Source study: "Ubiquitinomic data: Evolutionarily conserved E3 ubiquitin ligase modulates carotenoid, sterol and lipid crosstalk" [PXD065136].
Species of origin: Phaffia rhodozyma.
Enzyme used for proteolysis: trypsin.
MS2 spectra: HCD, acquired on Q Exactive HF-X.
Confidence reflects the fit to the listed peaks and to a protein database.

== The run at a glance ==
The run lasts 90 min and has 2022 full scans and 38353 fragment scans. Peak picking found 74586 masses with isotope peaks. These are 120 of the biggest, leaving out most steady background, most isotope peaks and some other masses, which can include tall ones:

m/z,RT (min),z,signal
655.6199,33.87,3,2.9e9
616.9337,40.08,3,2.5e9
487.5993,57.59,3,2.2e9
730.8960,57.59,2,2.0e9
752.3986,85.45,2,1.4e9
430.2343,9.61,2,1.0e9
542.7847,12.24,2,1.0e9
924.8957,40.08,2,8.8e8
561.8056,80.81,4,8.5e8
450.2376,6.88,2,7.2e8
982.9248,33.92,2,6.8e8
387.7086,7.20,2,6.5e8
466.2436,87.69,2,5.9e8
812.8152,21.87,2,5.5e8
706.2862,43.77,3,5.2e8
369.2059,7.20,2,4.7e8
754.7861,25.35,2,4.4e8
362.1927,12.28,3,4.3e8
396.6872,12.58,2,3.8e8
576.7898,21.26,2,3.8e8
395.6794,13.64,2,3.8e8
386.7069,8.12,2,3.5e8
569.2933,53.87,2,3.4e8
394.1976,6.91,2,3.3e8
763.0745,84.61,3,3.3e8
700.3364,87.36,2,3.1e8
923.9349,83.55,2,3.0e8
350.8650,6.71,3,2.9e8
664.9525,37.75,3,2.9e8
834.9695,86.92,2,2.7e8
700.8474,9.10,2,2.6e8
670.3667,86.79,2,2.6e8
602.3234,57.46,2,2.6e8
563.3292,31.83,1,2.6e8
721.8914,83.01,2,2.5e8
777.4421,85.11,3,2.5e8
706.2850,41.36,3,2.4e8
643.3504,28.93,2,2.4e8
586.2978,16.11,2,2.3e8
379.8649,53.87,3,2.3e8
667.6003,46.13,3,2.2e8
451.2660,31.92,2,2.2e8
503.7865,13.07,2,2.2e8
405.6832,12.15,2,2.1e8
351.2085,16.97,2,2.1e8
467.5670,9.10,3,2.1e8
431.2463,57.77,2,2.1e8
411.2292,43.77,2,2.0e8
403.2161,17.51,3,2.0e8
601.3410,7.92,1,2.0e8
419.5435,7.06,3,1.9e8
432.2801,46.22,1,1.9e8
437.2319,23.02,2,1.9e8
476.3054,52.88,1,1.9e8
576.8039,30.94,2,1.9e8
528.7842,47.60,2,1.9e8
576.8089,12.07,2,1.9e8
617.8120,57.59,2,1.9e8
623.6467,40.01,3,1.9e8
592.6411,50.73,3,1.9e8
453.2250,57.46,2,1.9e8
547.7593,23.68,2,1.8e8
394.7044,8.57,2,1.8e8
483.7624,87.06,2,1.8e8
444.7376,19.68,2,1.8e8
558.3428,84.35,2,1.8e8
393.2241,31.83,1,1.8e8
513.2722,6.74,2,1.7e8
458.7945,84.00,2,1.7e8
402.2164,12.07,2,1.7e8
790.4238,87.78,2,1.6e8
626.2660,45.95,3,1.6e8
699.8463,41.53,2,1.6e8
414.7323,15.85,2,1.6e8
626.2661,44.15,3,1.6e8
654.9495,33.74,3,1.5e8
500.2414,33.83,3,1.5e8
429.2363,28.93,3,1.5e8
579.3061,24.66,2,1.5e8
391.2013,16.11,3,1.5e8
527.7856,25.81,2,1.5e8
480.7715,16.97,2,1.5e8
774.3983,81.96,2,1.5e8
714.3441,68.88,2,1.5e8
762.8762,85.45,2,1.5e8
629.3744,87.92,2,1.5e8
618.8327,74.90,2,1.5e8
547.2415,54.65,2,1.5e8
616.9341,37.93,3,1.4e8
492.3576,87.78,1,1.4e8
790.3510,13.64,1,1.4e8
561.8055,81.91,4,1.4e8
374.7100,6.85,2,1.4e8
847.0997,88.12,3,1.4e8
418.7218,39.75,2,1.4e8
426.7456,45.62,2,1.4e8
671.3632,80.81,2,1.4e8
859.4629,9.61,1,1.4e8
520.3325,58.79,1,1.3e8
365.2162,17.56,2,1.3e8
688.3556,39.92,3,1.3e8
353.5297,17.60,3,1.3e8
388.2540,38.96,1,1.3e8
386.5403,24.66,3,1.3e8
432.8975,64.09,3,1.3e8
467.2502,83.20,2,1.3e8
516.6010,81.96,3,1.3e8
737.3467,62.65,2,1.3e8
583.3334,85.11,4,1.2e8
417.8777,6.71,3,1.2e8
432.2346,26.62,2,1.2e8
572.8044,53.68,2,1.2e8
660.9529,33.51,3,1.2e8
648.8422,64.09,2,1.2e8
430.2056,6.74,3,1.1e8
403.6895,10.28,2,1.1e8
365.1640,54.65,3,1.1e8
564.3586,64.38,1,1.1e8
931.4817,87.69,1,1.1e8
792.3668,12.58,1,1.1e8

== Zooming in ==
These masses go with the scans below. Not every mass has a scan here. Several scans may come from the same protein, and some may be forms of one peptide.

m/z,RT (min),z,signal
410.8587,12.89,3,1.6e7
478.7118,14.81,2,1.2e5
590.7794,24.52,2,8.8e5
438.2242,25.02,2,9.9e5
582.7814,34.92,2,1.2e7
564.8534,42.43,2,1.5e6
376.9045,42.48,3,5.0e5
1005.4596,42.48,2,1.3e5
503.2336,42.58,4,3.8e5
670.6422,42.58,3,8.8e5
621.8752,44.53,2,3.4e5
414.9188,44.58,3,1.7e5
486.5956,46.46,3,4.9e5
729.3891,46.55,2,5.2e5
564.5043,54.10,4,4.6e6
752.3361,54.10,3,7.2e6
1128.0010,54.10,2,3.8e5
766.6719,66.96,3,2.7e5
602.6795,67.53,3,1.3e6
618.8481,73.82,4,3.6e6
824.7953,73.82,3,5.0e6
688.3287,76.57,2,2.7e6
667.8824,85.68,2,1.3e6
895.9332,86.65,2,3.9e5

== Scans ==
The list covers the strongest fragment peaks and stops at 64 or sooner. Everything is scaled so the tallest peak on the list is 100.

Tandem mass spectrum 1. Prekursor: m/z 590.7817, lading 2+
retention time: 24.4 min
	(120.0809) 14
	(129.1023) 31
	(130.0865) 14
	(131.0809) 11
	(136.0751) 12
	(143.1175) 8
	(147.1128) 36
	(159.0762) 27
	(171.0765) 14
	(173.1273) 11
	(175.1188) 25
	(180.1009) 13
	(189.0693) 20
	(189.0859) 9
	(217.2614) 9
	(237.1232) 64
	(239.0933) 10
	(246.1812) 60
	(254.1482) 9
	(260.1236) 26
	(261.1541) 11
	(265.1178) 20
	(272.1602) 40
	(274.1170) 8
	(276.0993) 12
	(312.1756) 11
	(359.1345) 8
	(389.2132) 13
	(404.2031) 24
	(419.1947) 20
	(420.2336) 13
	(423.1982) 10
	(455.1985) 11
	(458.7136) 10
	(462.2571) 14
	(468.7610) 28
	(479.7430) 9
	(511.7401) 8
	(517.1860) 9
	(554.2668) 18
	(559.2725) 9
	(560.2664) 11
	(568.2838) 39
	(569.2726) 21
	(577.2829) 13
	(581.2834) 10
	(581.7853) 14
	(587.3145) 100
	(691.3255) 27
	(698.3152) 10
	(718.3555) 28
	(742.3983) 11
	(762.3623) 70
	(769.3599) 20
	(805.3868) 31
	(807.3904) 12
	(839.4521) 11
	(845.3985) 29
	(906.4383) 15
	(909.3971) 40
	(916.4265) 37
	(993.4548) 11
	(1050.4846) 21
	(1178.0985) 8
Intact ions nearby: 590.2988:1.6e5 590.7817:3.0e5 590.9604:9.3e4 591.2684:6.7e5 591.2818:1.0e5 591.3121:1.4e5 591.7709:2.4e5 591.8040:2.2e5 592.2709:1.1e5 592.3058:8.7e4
Peak annotations:
y1	147.1128
y2	246.1812
y4	462.2571
y5	577.2829
y6	691.3255
y7	762.3623
y8	909.3971
y8^2+	455.1985
y9^2+	511.7401
b2	159.0762
b3	272.1602
b4	419.1947
y1-18	129.1023
y1-17	130.0865
y5-18	559.2725
y8-64	845.3985
y9-64^2+	479.7430
b3-18	254.1482
a2	131.0809
Match: TGLM[Oxidation]ANDTDVK
Probability correct: 99%
Protein: Pyruvate kinase (A0A0F7SM74, Phaffia rhodozyma)
Probably co-isolated: MGSTSMPTGAGGK, 2+, precursor 591.27. Ions: b2 189.0693, y3 261.1541, b3 276.0993, y5 389.2132, y7 587.3145, y8 718.3555, y9 805.3868, y10 906.4383, y12 1050.4846

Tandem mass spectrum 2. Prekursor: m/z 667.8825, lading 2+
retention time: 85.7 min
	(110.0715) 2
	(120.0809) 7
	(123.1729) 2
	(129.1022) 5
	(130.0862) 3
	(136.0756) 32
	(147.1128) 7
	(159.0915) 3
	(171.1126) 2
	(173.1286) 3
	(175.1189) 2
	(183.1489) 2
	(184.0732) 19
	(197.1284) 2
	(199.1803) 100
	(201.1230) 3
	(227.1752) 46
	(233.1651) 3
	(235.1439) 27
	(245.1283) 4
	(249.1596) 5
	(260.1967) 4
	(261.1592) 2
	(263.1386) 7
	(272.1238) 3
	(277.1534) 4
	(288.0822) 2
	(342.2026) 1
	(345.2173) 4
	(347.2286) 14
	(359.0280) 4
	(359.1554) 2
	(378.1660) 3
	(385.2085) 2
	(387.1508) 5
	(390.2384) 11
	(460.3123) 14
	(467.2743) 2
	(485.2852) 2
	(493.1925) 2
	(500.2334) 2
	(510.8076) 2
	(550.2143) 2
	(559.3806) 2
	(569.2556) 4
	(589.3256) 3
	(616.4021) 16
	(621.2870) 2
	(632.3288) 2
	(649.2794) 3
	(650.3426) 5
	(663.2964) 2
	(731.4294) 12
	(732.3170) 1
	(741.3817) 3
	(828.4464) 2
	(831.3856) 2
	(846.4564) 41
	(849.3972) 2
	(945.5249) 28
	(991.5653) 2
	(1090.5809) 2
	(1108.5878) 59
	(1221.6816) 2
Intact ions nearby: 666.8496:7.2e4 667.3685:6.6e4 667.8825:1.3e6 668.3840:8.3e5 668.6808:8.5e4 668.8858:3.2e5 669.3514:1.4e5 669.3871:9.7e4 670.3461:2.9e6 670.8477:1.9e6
Peak annotations:
y1	147.1128
y2	260.1967
y3	347.2286
y4	460.3123
y5	559.3806
y6	616.4021
y7	731.4294
y8	846.4564
y9	945.5249
y10	1108.5878
y11	1221.6816
b2	227.1752
b3	390.2384
y1-18	129.1022
y1-17	130.0862
y8-18	828.4464
y10-18	1090.5809
a2	199.1803
int. LS-28	173.1286
int. LS	201.1230
int. YV-28	235.1439
int. IY-28	249.1596
int. YV	263.1386
int. DGV	272.1238
int. IY	277.1534
int. DDG	288.0822
int. YVD	378.1660
int. DGVL	385.2085
int. VDDG	387.1508
int. YVDD	493.1925
Imm-Y	136.0756
Match: LIYVDDGVLSLK
Probability correct: 99%
Protein: Pyruvate kinase (A0A0F7SM74, Phaffia rhodozyma)

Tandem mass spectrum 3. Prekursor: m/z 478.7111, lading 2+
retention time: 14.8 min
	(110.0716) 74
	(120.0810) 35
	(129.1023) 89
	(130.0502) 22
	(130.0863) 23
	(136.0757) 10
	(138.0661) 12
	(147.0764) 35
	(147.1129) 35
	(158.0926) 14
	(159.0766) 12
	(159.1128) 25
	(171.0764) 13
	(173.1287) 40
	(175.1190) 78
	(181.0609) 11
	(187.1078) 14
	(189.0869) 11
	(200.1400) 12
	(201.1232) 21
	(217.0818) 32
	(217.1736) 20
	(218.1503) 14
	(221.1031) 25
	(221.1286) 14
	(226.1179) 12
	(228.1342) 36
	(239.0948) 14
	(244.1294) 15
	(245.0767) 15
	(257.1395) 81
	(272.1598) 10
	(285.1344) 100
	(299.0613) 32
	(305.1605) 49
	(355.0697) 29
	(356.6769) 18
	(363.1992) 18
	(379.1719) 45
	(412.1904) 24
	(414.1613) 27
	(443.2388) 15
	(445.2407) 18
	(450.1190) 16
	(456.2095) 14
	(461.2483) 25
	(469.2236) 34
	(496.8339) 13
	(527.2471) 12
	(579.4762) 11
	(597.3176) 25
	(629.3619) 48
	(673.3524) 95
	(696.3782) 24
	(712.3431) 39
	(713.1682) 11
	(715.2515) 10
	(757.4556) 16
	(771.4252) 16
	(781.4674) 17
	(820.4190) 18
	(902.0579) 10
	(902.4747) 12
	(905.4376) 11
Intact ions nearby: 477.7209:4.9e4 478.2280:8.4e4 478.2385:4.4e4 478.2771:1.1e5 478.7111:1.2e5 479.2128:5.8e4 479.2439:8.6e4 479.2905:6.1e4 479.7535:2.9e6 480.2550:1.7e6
Peak annotations:
y1	175.1190
y3	469.2236
y4	597.3176
y5	712.3431
y5^2+	356.6769
b2	245.0767
y1-17	158.0926
y6-18^2+	412.1904
a2	217.0818
Imm-Y	136.0757
Match: DEDKYMR
Probability correct: 50%
Alternative assignments: none of these [50%]
Protein: Pyruvate kinase (A0A0F7SM74, Phaffia rhodozyma), if the peptide is right

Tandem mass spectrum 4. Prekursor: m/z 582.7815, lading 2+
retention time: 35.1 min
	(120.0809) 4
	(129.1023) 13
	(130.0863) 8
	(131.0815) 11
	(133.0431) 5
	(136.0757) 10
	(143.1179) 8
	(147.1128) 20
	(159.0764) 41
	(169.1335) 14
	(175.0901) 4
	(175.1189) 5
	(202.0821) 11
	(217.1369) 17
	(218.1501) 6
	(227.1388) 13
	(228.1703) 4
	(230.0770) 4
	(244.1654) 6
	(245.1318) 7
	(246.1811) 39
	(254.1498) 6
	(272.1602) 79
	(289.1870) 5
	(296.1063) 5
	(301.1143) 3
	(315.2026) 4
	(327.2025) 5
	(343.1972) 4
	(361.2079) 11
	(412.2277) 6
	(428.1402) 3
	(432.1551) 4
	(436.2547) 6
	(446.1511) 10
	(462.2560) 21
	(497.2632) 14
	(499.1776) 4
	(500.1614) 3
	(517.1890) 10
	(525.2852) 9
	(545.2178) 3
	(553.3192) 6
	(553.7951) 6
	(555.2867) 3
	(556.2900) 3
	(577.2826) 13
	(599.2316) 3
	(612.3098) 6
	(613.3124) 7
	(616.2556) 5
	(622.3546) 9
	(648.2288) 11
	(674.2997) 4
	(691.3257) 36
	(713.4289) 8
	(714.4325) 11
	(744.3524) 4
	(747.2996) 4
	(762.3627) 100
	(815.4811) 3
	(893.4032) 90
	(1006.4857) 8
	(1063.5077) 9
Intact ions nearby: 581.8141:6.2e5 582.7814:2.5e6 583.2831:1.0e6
Compared with scan 1, this peptide measures about 16.00 Da lighter. Shared peaks include scan 1's b2, b3, y1, y2, y4, y5, y6 and y7. Moved by the same mass: that scan's y8 to 893.4032.
Peak annotations:
y1	147.1128
y2	246.1811
y3	361.2079
y4	462.2560
y5	577.2826
y6	691.3257
y7	762.3627
y8	893.4032
y9	1006.4857
y10	1063.5077
b2	159.0764
b3	272.1602
y1-18	129.1023
y1-17	130.0863
y2-18	228.1703
y3-18	343.1972
y6-17	674.2997
y7-18	744.3524
b3-18	254.1498
a2	131.0815
a3	244.1654
int. ND-28	202.0821
int. LM-28	217.1369
int. ND	230.0770
int. LM	245.1318
int. AND	301.1143
int. MAND	432.1551
int. NDTD	446.1511
Match: TGLMANDTDVK
Probability correct: 99%
Protein: Pyruvate kinase (A0A0F7SM74, Phaffia rhodozyma)

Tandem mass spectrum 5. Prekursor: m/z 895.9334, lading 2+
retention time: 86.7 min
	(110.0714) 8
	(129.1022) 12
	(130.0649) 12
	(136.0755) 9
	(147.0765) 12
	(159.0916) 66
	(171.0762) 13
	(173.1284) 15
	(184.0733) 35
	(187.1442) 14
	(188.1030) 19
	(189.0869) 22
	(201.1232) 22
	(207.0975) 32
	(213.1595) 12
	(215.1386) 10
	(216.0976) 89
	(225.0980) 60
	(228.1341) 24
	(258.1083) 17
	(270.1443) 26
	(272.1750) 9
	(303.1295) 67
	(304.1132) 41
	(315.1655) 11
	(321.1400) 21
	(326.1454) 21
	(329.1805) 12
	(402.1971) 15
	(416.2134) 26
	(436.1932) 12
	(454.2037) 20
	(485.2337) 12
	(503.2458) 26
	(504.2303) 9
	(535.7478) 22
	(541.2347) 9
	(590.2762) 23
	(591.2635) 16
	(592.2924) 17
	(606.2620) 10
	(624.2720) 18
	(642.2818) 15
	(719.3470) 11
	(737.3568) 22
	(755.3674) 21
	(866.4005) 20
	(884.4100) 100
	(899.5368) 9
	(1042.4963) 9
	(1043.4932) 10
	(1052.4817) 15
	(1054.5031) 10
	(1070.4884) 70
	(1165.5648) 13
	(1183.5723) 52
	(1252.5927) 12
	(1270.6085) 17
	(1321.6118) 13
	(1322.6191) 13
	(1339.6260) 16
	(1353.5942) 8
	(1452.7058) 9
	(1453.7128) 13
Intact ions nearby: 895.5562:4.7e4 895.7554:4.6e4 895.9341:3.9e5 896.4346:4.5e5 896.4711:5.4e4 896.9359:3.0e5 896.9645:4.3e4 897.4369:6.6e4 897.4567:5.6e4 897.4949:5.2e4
Peak annotations:
y2	207.0975
y3	321.1400
b2	225.0980
b3	326.1454
b4	454.2037
b5	541.2347
b6	642.2818
b7	755.3674
b8	884.4100
b9	1070.4884
b9^2+	535.7478
b10	1183.5723
b10^2+	592.2924
b11	1270.6085
y2-18	189.0869
y3-18	303.1295
y3-17	304.1132
y4-18	416.2134
y5-18	503.2458
y5-17	504.2303
y6-18	590.2762
y6-17	591.2635
b4-18	436.1932
b6-18	624.2720
b7-18	737.3568
b8-18	866.4005
b9-18	1052.4817
b10-18	1165.5648
b11-18	1252.5927
b12-18	1339.6260
b13-18	1452.7058
a9	1042.4963
int. LS-28	173.1284
int. TL-28	187.1442
int. QS-28	188.1030
int. LS	201.1232
int. TL	215.1386
int. QS	216.0976
int. LN	228.1341
int. SLN	315.1655
int. LNT	329.1805
int. SSLN	402.1971
Imm-H	110.0714
Imm-W	159.0916
a9 isotope	1043.4932
b13-18 isotope	1453.7128
Match: SHTQSTLEWLSSLNTS
Probability correct: 99%
Protein: Pyruvate kinase (A0A0F7SM74, Phaffia rhodozyma)

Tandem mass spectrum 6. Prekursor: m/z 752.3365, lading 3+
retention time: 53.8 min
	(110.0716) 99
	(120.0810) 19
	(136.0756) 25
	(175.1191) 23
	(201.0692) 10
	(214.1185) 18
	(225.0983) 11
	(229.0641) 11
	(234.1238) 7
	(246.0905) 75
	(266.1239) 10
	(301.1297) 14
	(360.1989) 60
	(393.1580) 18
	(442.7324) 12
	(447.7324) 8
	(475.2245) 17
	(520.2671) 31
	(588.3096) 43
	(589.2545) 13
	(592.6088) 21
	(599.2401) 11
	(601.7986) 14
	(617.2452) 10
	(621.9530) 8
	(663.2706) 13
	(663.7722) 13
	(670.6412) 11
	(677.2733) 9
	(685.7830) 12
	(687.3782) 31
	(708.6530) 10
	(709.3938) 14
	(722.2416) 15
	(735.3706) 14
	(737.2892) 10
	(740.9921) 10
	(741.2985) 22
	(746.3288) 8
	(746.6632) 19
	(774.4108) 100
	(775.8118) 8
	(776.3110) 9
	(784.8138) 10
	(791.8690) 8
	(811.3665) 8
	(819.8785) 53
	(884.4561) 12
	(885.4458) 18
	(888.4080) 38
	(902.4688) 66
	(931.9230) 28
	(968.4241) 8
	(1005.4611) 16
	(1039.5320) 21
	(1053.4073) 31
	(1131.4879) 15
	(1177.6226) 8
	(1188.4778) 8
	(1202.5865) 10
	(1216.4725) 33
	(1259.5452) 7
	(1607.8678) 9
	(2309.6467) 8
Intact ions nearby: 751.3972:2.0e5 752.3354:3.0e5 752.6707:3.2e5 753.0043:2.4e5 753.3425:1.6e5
Peak annotations:
y1	175.1191
y3	360.1989
y4	475.2245
y5	588.3096
y6	687.3782
y7	774.4108
y8	902.4688
y9	1039.5320
y9^2+	520.2671
y10	1202.5865
y10^2+	601.7986
y14^2+	819.8785
y15^2+	888.4080
y16^2+	931.9230
y17^2+	1005.4611
y17^3+	670.6412
y18^3+	708.6530
b2	246.0905
b3	393.1580
b5	617.2452
b9	1053.4073
b10	1216.4725
b11^2+	677.2733
b12^2+	741.2985
b13^2+	784.8138
y8-18	884.4561
y8-17	885.4458
y8-18^2+	442.7324
y14-17^2+	811.3665
b2-17	229.0641
b5-18	599.2401
b13-18^2+	775.8118
a5	589.2545
a10	1188.4778
precursor-18^3+	746.3288
precursor-17^3+	746.6632
int. SH	225.0983
int. HQ	266.1239
int. YH	301.1297
Imm-H	110.0716
Imm-F	120.0810
Imm-Y	136.0756
b13-18^2+ isotope	776.3110
Match: MNFSHGSYEYHQSVIDNAR
Probability correct: 99%
Protein: Pyruvate kinase (A0A0F7SM74, Phaffia rhodozyma)

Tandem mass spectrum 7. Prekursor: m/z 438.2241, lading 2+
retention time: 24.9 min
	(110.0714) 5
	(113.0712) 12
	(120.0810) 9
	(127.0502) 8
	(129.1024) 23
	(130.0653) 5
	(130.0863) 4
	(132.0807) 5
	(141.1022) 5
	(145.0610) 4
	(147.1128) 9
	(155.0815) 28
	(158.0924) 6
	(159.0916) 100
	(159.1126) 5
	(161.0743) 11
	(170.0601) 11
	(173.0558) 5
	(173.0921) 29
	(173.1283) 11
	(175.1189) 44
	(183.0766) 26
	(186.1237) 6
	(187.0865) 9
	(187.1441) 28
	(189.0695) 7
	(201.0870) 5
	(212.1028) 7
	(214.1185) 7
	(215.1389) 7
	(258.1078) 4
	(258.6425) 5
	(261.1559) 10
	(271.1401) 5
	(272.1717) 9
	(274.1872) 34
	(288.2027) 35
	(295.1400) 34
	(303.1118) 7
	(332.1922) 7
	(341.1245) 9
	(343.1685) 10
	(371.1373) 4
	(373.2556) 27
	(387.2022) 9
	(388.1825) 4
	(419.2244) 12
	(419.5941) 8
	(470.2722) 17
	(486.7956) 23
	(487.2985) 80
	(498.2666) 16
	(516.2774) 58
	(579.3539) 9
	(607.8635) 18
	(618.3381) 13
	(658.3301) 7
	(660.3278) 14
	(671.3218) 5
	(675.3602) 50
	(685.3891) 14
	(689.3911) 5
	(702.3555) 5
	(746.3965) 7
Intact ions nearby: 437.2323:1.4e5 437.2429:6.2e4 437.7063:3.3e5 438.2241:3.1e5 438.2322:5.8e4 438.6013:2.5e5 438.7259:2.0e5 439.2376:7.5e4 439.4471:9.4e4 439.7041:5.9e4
Peak annotations:
y1	175.1189
y2	274.1872
y3	373.2556
y4	487.2985
y5	618.3381
y6	675.3602
y7	746.3965
b2	201.0870
b3	258.1078
y1-17	158.0924
y4-17	470.2722
y6-17	658.3301
b2-18	183.0766
b4-18	371.1373
a2	173.0921
int. GMN	303.1118
Match: EAGMNVVR
Probability correct: 99%
Protein: Pyruvate kinase (A0A0F7SM74, Phaffia rhodozyma)

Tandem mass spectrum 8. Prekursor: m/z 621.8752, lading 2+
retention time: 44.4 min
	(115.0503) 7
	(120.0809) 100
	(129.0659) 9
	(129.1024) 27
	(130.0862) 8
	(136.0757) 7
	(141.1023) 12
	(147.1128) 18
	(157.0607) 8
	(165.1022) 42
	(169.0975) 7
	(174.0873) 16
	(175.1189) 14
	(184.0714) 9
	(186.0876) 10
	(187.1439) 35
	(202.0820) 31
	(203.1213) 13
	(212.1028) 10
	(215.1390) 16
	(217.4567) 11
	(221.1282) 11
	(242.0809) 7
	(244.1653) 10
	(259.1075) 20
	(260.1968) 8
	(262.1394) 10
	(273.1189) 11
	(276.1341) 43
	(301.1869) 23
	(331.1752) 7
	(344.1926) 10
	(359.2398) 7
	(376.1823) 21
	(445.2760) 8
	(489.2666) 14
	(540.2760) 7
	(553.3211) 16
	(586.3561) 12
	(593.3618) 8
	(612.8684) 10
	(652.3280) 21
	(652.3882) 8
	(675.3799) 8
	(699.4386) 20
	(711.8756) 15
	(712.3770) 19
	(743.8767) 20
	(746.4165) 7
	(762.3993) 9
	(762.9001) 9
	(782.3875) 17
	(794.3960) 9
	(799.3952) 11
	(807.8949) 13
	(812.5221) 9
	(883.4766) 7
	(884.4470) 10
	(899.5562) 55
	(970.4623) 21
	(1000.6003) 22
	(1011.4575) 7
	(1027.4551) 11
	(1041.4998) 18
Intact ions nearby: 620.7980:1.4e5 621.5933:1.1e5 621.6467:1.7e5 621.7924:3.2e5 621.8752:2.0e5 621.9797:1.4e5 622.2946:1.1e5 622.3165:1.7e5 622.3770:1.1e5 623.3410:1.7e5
Peak annotations:
y1	147.1128
y2	244.1653
y3	301.1869
y6	586.3561
y7	699.4386
y8	812.5221
y9	899.5562
y10	1000.6003
b2	344.1926
y1-18	129.1024
y1-17	130.0862
precursor-18^2+	612.8684
Match: K[GG]TSIIATIGPK
Probability correct: 99%
Protein: Pyruvate kinase (A0A0F7SM74, Phaffia rhodozyma)
Probably co-isolated: NSAGNFYINDK, 2+, precursor 621.79. Ions: b2 202.0820, y2 262.1394, b3 273.1189, y3 376.1823, y4 489.2666, y5 652.3280, y6 799.3952, y8 970.4623, y9 1041.4998

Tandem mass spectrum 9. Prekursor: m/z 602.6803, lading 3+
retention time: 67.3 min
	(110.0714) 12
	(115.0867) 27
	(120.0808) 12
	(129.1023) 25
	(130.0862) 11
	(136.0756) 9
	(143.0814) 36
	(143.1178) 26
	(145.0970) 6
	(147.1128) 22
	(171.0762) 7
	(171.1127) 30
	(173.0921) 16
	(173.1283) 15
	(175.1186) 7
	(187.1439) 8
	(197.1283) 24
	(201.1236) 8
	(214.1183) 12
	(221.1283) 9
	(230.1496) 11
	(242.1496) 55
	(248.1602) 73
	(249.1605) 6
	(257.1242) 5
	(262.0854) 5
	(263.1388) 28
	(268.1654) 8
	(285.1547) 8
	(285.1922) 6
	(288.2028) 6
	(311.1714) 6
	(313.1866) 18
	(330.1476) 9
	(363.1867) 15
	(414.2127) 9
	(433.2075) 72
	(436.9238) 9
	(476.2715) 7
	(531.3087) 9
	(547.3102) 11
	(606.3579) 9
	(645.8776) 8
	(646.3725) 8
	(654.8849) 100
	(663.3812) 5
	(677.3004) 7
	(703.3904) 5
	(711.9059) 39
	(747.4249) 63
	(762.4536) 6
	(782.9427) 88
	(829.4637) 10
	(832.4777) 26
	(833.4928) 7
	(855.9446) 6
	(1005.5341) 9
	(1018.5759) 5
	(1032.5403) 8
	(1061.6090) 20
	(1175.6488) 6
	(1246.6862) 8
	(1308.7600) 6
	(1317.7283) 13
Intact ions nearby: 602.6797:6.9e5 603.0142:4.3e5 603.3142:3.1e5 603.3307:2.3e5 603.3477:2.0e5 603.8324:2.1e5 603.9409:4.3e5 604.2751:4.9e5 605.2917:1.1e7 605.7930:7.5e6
Peak annotations:
y1	147.1128
y2	248.1602
y3	363.1867
y4	476.2715
y5	547.3102
y12^2+	606.3579
y13	1308.7600
y13^2+	654.8849
y14^2+	711.9059
y15^2+	747.4249
y16^2+	782.9427
y17^2+	832.4777
b2	143.0814
b3	242.1496
b4	313.1866
y1-18	129.1023
y1-17	130.0862
y2-18	230.1496
y3-18^2+	173.0921
y13-18^2+	645.8776
y13-17^2+	646.3725
y14-17^2+	703.3904
a2	115.0867
a4	285.1922
int. AV-28	143.1178
int. AV	171.1127
int. AAN	257.1242
Match: AAVAANPGGRPLAIALDTK
Probability correct: 99%
Protein: Pyruvate kinase (A0A0F7SM74, Phaffia rhodozyma)

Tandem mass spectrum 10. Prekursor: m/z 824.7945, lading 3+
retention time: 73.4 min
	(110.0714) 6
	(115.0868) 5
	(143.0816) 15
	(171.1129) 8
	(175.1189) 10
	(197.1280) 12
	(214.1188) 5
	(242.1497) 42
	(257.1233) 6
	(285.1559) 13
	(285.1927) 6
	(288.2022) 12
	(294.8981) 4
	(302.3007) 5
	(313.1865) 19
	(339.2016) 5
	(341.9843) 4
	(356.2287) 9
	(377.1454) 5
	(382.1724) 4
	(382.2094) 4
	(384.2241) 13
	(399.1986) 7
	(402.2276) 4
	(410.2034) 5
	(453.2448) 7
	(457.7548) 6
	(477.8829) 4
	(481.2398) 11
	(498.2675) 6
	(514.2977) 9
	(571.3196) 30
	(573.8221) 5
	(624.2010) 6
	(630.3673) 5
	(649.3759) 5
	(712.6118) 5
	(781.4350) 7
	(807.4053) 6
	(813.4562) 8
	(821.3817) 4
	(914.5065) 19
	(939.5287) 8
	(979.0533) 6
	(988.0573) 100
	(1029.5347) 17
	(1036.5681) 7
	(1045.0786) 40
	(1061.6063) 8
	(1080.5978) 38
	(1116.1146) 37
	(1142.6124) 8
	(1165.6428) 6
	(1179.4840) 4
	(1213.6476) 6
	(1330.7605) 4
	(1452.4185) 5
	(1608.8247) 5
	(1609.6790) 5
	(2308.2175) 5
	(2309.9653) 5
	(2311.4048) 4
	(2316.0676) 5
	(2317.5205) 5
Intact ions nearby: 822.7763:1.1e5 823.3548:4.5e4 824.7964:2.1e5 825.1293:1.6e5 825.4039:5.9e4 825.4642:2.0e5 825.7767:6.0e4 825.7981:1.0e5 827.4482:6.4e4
Compared with scan 9, this peptide measures about 666.34 Da heavier. Recurring here: scan 9's b2, b3 and b4. Moved by the same mass: scan 9's y1 to 813.4562 (y6 here), y2 to 914.5065 (y7 here), y3 to 1029.5347 (y8 here), y4 to 1142.6124 (y9 here), y5 to 1213.6476 (y10 here).
Peak annotations:
y1	175.1189
y2	288.2022
y4	514.2977
y5	571.3196
y6	813.4562
y7	914.5065
y7^2+	457.7548
y8	1029.5347
y9	1142.6124
y10	1213.6476
y17^2+	939.5287
y18^2+	988.0573
y19^2+	1045.0786
y20^2+	1080.5978
y21^2+	1116.1146
y22^2+	1165.6428
b2	143.0816
b3	242.1497
b4	313.1865
b5	384.2241
b6	498.2675
b13^2+	573.8221
b14^2+	630.3673
b15	1330.7605
y18-18^2+	979.0533
y19-17^2+	1036.5681
b6-17	481.2398
a2	115.0868
a4	285.1927
a5	356.2287
int. AV	171.1129
int. AAN	257.1233
Match: AAVAANPGGRPLAIALDTK[GG]GPEIR
Probability correct: 99%
Protein: Pyruvate kinase (A0A0F7SM74, Phaffia rhodozyma)

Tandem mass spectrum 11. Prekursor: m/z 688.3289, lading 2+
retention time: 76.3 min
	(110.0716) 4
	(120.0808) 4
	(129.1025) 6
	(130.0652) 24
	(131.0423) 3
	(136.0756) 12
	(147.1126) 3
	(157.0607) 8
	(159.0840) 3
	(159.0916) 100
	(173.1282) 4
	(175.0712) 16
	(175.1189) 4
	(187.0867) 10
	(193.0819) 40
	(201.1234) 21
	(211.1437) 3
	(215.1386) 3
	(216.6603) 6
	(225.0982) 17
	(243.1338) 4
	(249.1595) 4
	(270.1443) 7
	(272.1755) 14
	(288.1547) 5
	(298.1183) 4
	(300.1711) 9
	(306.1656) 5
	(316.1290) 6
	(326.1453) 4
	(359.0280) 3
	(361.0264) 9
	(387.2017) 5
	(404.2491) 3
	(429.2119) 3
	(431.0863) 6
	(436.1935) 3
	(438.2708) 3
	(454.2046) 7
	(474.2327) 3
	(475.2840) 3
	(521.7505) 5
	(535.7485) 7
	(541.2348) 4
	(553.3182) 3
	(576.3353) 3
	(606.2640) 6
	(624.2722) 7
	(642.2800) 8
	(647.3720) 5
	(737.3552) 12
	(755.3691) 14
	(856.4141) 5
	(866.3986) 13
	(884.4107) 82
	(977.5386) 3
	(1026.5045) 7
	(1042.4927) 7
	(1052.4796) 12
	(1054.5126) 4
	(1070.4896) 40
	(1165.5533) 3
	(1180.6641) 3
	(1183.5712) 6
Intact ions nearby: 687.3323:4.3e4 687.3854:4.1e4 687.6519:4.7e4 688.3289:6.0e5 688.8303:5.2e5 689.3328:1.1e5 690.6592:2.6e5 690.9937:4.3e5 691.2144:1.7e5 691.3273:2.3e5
Compared with scan 5, the neutral mass is about 415.21 Da lighter. Shared peaks include scan 5's b4, b5, b6, b7, b8, b9, b9^2+ and b10.
Peak annotations:
y2	193.0819
y3	306.1656
b2	225.0982
b3	326.1453
b4	454.2046
b5	541.2348
b6	642.2800
b7	755.3691
b8	884.4107
b9	1070.4896
b9^2+	535.7485
b10	1183.5712
y2-18	175.0712
y3-18	288.1547
y4-18	474.2327
b4-18	436.1935
b6-18	624.2722
b7-18	737.3552
b8-18	866.3986
b9-18	1052.4796
b10-18	1165.5533
a8	856.4141
a9	1042.4927
int. LS-28	173.1282
int. LS	201.1234
int. TL	215.1386
int. LE	243.1338
int. WL-28	272.1755
int. EW-18	298.1183
int. WL	300.1711
int. EW	316.1290
int. WLS	387.2017
int. LEW	429.2119
Imm-H	110.0716
Imm-W	159.0916
Match: SHTQSTLEWLSS
Probability correct: 99%
Protein: Pyruvate kinase (A0A0F7SM74, Phaffia rhodozyma)

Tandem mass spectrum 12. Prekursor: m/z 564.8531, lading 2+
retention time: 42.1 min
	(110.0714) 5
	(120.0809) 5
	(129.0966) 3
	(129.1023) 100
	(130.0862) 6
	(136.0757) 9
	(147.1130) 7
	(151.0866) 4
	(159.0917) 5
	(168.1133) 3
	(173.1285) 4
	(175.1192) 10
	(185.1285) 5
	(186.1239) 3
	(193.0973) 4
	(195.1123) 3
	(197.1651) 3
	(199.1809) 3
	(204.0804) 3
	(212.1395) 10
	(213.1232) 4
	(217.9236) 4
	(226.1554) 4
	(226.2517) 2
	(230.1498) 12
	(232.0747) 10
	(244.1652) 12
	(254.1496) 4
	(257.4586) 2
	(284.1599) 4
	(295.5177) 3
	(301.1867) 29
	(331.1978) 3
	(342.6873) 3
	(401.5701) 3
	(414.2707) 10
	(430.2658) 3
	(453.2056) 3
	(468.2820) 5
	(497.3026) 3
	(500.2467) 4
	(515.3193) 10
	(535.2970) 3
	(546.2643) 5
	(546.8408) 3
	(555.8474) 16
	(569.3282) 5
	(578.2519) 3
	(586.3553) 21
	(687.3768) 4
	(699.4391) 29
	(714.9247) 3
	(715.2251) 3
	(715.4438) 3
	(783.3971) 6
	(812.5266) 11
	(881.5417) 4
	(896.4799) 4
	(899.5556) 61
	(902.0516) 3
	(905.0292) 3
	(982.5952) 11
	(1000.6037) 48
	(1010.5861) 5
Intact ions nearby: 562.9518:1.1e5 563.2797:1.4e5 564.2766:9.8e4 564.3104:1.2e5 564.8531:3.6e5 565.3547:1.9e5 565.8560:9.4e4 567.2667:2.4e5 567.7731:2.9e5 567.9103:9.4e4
Relative to scan 8, the neutral mass is about 114.04 Da lighter. Shared peaks include that scan's y1, y2, y3, y6, y7, y8, y9 and y10. Shifted by that mass: that scan's b2 to 230.1498.
Peak annotations:
y1	147.1130
y2	244.1652
y3	301.1867
y4	414.2707
y5	515.3193
y6	586.3553
y7	699.4391
y8	812.5266
y9	899.5556
y10	1000.6037
b2	230.1498
b4	430.2658
b10	982.5952
y1-18	129.1023
y1-17	130.0862
y2-18	226.1554
y3-17	284.1599
y5-18	497.3026
y6-17	569.3282
y9-18	881.5417
b2-18	212.1395
b2-17	213.1232
precursor-18^2+	555.8474
int. IA	185.1285
Match: KTSIIATIGPK
Probability correct: 99%
Protein: Pyruvate kinase (A0A0F7SM74, Phaffia rhodozyma)

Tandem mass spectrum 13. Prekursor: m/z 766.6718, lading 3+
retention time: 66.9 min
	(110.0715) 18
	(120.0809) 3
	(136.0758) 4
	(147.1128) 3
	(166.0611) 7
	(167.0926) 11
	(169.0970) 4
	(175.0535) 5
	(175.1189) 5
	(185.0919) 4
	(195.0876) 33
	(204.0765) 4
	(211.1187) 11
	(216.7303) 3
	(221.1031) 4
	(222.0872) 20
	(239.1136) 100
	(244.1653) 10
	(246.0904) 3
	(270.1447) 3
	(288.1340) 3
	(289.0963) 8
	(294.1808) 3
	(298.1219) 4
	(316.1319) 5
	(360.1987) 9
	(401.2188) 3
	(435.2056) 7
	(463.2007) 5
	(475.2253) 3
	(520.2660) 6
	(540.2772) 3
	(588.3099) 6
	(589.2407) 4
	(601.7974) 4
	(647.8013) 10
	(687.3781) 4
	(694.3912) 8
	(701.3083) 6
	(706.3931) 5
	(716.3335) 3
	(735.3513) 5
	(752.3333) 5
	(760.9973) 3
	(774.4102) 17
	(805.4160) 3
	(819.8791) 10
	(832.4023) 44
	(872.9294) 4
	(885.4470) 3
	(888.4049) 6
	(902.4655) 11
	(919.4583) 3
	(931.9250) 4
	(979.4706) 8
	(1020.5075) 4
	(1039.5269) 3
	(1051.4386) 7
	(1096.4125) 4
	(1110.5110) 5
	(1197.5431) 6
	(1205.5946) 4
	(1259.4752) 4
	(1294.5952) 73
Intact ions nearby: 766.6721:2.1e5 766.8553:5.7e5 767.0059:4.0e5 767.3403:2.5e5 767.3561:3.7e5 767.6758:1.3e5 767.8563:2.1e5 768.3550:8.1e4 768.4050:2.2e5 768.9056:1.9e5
Relative to scan 6, the neutral mass is about 43.01 Da heavier. The peaks in common include scan 6's y7, y8, y9, y9^2+, y10^2+, y14^2+, y15^2+ and y16^2+. Moved by the same mass: scan 6's b2 to 289.0963, b9 to 1096.4125, b10 to 1259.4752.
Peak annotations:
y1	175.1189
y3	360.1987
y4	475.2253
y5	588.3099
y6	687.3781
y7	774.4102
y8	902.4655
y9	1039.5269
y9^2+	520.2660
y10^2+	601.7974
y14^2+	819.8791
y15^2+	888.4049
y16^2+	931.9250
b1	175.0535
b2	289.0963
b9	1096.4125
b10	1259.4752
y8-17	885.4470
precursor-17^3+	760.9973
Imm-H	110.0715
Imm-F	120.0809
Imm-Y	136.0758
Match: [Carbamyl]-MNFSHGSYEYHQSVIDNAR
Probability correct: 85%
Alternative assignments: none of these [15%]
Protein: Pyruvate kinase (A0A0F7SM74, Phaffia rhodozyma)

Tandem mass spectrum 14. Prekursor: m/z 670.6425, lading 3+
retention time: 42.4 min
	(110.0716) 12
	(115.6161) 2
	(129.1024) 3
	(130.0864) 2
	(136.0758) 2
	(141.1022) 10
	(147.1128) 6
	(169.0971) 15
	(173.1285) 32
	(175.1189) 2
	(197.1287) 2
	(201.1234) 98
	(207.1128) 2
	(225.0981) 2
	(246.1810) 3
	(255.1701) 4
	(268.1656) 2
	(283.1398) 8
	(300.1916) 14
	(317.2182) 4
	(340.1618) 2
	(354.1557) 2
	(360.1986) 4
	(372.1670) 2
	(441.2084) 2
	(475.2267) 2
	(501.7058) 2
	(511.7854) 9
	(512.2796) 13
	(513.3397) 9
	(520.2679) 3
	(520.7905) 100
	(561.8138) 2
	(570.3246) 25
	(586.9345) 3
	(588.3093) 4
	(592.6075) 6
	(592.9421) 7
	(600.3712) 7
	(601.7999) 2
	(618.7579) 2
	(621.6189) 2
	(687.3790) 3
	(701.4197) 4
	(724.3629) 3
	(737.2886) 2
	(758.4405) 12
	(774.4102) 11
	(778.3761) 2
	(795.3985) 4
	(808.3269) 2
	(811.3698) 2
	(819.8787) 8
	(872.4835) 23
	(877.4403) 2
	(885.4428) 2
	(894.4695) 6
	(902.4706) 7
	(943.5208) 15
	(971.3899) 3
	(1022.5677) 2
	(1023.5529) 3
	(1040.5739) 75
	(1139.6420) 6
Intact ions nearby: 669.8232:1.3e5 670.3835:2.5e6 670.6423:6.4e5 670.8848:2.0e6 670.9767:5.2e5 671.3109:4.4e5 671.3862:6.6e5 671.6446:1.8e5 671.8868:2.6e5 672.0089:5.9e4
Relative to scan 6, this peptide measures about 245.08 Da lighter. Shared peaks include scan 6's y4, y5, y6, y7, y8, y9^2+, y10^2+ and y14^2+. Moved by the same mass, divided by the ion's charge: that scan's b5 to 372.1670 (b3 here), b9 to 808.3269 (b7 here), b10 to 971.3899 (b8 here), b12^2+ to 618.7579 (b10^2+ here).
Peak annotations:
y1	175.1189
y3	360.1986
y4	475.2267
y5	588.3093
y6	687.3790
y7	774.4102
y8	902.4706
y9^2+	520.2679
y10^2+	601.7999
y14^2+	819.8787
y15^3+	592.6075
y16^3+	621.6189
b3	372.1670
b7	808.3269
b8	971.3899
b10^2+	618.7579
y8-17	885.4428
y14-17^2+	811.3698
b3-18	354.1557
a2	207.1128
Imm-H	110.0716
Imm-Y	136.0758
y15^3+ isotope	592.9421
Match: FSHGSYEYHQSVIDNAR
Probability correct: 90%
Protein: Pyruvate kinase (A0A0F7SM74, Phaffia rhodozyma)

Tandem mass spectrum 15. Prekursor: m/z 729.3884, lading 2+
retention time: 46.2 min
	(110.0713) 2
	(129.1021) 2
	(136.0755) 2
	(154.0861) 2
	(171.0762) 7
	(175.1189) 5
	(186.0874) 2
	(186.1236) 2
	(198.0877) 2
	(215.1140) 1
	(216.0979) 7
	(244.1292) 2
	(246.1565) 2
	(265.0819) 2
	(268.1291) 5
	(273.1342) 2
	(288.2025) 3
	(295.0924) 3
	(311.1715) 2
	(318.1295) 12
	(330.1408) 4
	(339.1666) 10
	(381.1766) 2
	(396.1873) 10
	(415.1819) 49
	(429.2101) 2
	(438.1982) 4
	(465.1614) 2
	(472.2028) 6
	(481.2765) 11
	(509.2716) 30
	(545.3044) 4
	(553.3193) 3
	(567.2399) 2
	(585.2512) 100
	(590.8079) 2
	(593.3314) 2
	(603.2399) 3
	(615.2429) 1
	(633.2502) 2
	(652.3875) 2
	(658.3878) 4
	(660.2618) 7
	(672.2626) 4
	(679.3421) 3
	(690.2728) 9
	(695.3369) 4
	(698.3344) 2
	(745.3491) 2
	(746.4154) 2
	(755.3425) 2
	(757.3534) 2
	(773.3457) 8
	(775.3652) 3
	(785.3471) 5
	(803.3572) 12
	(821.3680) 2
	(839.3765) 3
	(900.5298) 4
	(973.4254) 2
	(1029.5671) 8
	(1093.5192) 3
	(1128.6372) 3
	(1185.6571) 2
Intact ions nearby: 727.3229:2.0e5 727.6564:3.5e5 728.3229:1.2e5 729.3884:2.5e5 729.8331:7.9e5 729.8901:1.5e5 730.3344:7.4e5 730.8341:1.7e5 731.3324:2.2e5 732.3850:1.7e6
Peak annotations:
y1	175.1189
y2	288.2025
y4	545.3044
y5	658.3878
y6	900.5298
y7	1029.5671
y8	1128.6372
b2	216.0979
b3	330.1408
b4	429.2101
b2-18	198.0877
Match: TNNVEK[GG]LQELR
Probability correct: 90%
Protein: Pyruvate kinase (A0A0F7SM74, Phaffia rhodozyma)

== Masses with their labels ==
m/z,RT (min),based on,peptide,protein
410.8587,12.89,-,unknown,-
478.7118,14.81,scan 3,DEDKYMR (only a guess),"Pyruvate kinase (A0A0F7SM74), if the peptide is right"
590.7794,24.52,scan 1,TGLM[Oxidation]ANDTDVK,Pyruvate kinase (A0A0F7SM74)
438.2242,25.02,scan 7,EAGMNVVR,Pyruvate kinase (A0A0F7SM74)
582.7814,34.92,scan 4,TGLMANDTDVK,Pyruvate kinase (A0A0F7SM74)
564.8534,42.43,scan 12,KTSIIATIGPK,Pyruvate kinase (A0A0F7SM74)
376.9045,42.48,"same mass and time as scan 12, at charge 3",KTSIIATIGPK,Pyruvate kinase (A0A0F7SM74)
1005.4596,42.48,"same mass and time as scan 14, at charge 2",FSHGSYEYHQSVIDNAR,Pyruvate kinase (A0A0F7SM74)
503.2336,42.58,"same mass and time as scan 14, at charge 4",FSHGSYEYHQSVIDNAR,Pyruvate kinase (A0A0F7SM74)
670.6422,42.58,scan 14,FSHGSYEYHQSVIDNAR,Pyruvate kinase (A0A0F7SM74)
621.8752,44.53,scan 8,K[GG]TSIIATIGPK,Pyruvate kinase (A0A0F7SM74)
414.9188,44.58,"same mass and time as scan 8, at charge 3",K[GG]TSIIATIGPK,Pyruvate kinase (A0A0F7SM74)
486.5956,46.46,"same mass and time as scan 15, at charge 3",TNNVEK[GG]LQELR,Pyruvate kinase (A0A0F7SM74)
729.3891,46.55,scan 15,TNNVEK[GG]LQELR,Pyruvate kinase (A0A0F7SM74)
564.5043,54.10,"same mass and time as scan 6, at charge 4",MNFSHGSYEYHQSVIDNAR,Pyruvate kinase (A0A0F7SM74)
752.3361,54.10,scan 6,MNFSHGSYEYHQSVIDNAR,Pyruvate kinase (A0A0F7SM74)
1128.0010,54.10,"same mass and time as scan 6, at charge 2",MNFSHGSYEYHQSVIDNAR,Pyruvate kinase (A0A0F7SM74)
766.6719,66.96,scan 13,[Carbamyl]-MNFSHGSYEYHQSVIDNAR,Pyruvate kinase (A0A0F7SM74)
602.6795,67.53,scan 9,AAVAANPGGRPLAIALDTK,Pyruvate kinase (A0A0F7SM74)
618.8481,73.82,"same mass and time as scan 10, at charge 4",AAVAANPGGRPLAIALDTK[GG]GPEIR,Pyruvate kinase (A0A0F7SM74)
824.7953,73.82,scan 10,AAVAANPGGRPLAIALDTK[GG]GPEIR,Pyruvate kinase (A0A0F7SM74)
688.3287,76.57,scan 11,SHTQSTLEWLSS,Pyruvate kinase (A0A0F7SM74)
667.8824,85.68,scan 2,LIYVDDGVLSLK,Pyruvate kinase (A0A0F7SM74)
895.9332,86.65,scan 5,SHTQSTLEWLSSLNTS,Pyruvate kinase (A0A0F7SM74)

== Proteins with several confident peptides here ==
- Scans 1, 2, 4, 5, 6, 7, 8, 9, 10, 11, 12, 13, 14 and 15: 11 peptides of Pyruvate kinase (A0A0F7SM74, Phaffia rhodozyma). These scans cover residues 6-21, 34-117 and 157-168 of its 534 residues. Scan 3 may belong here too.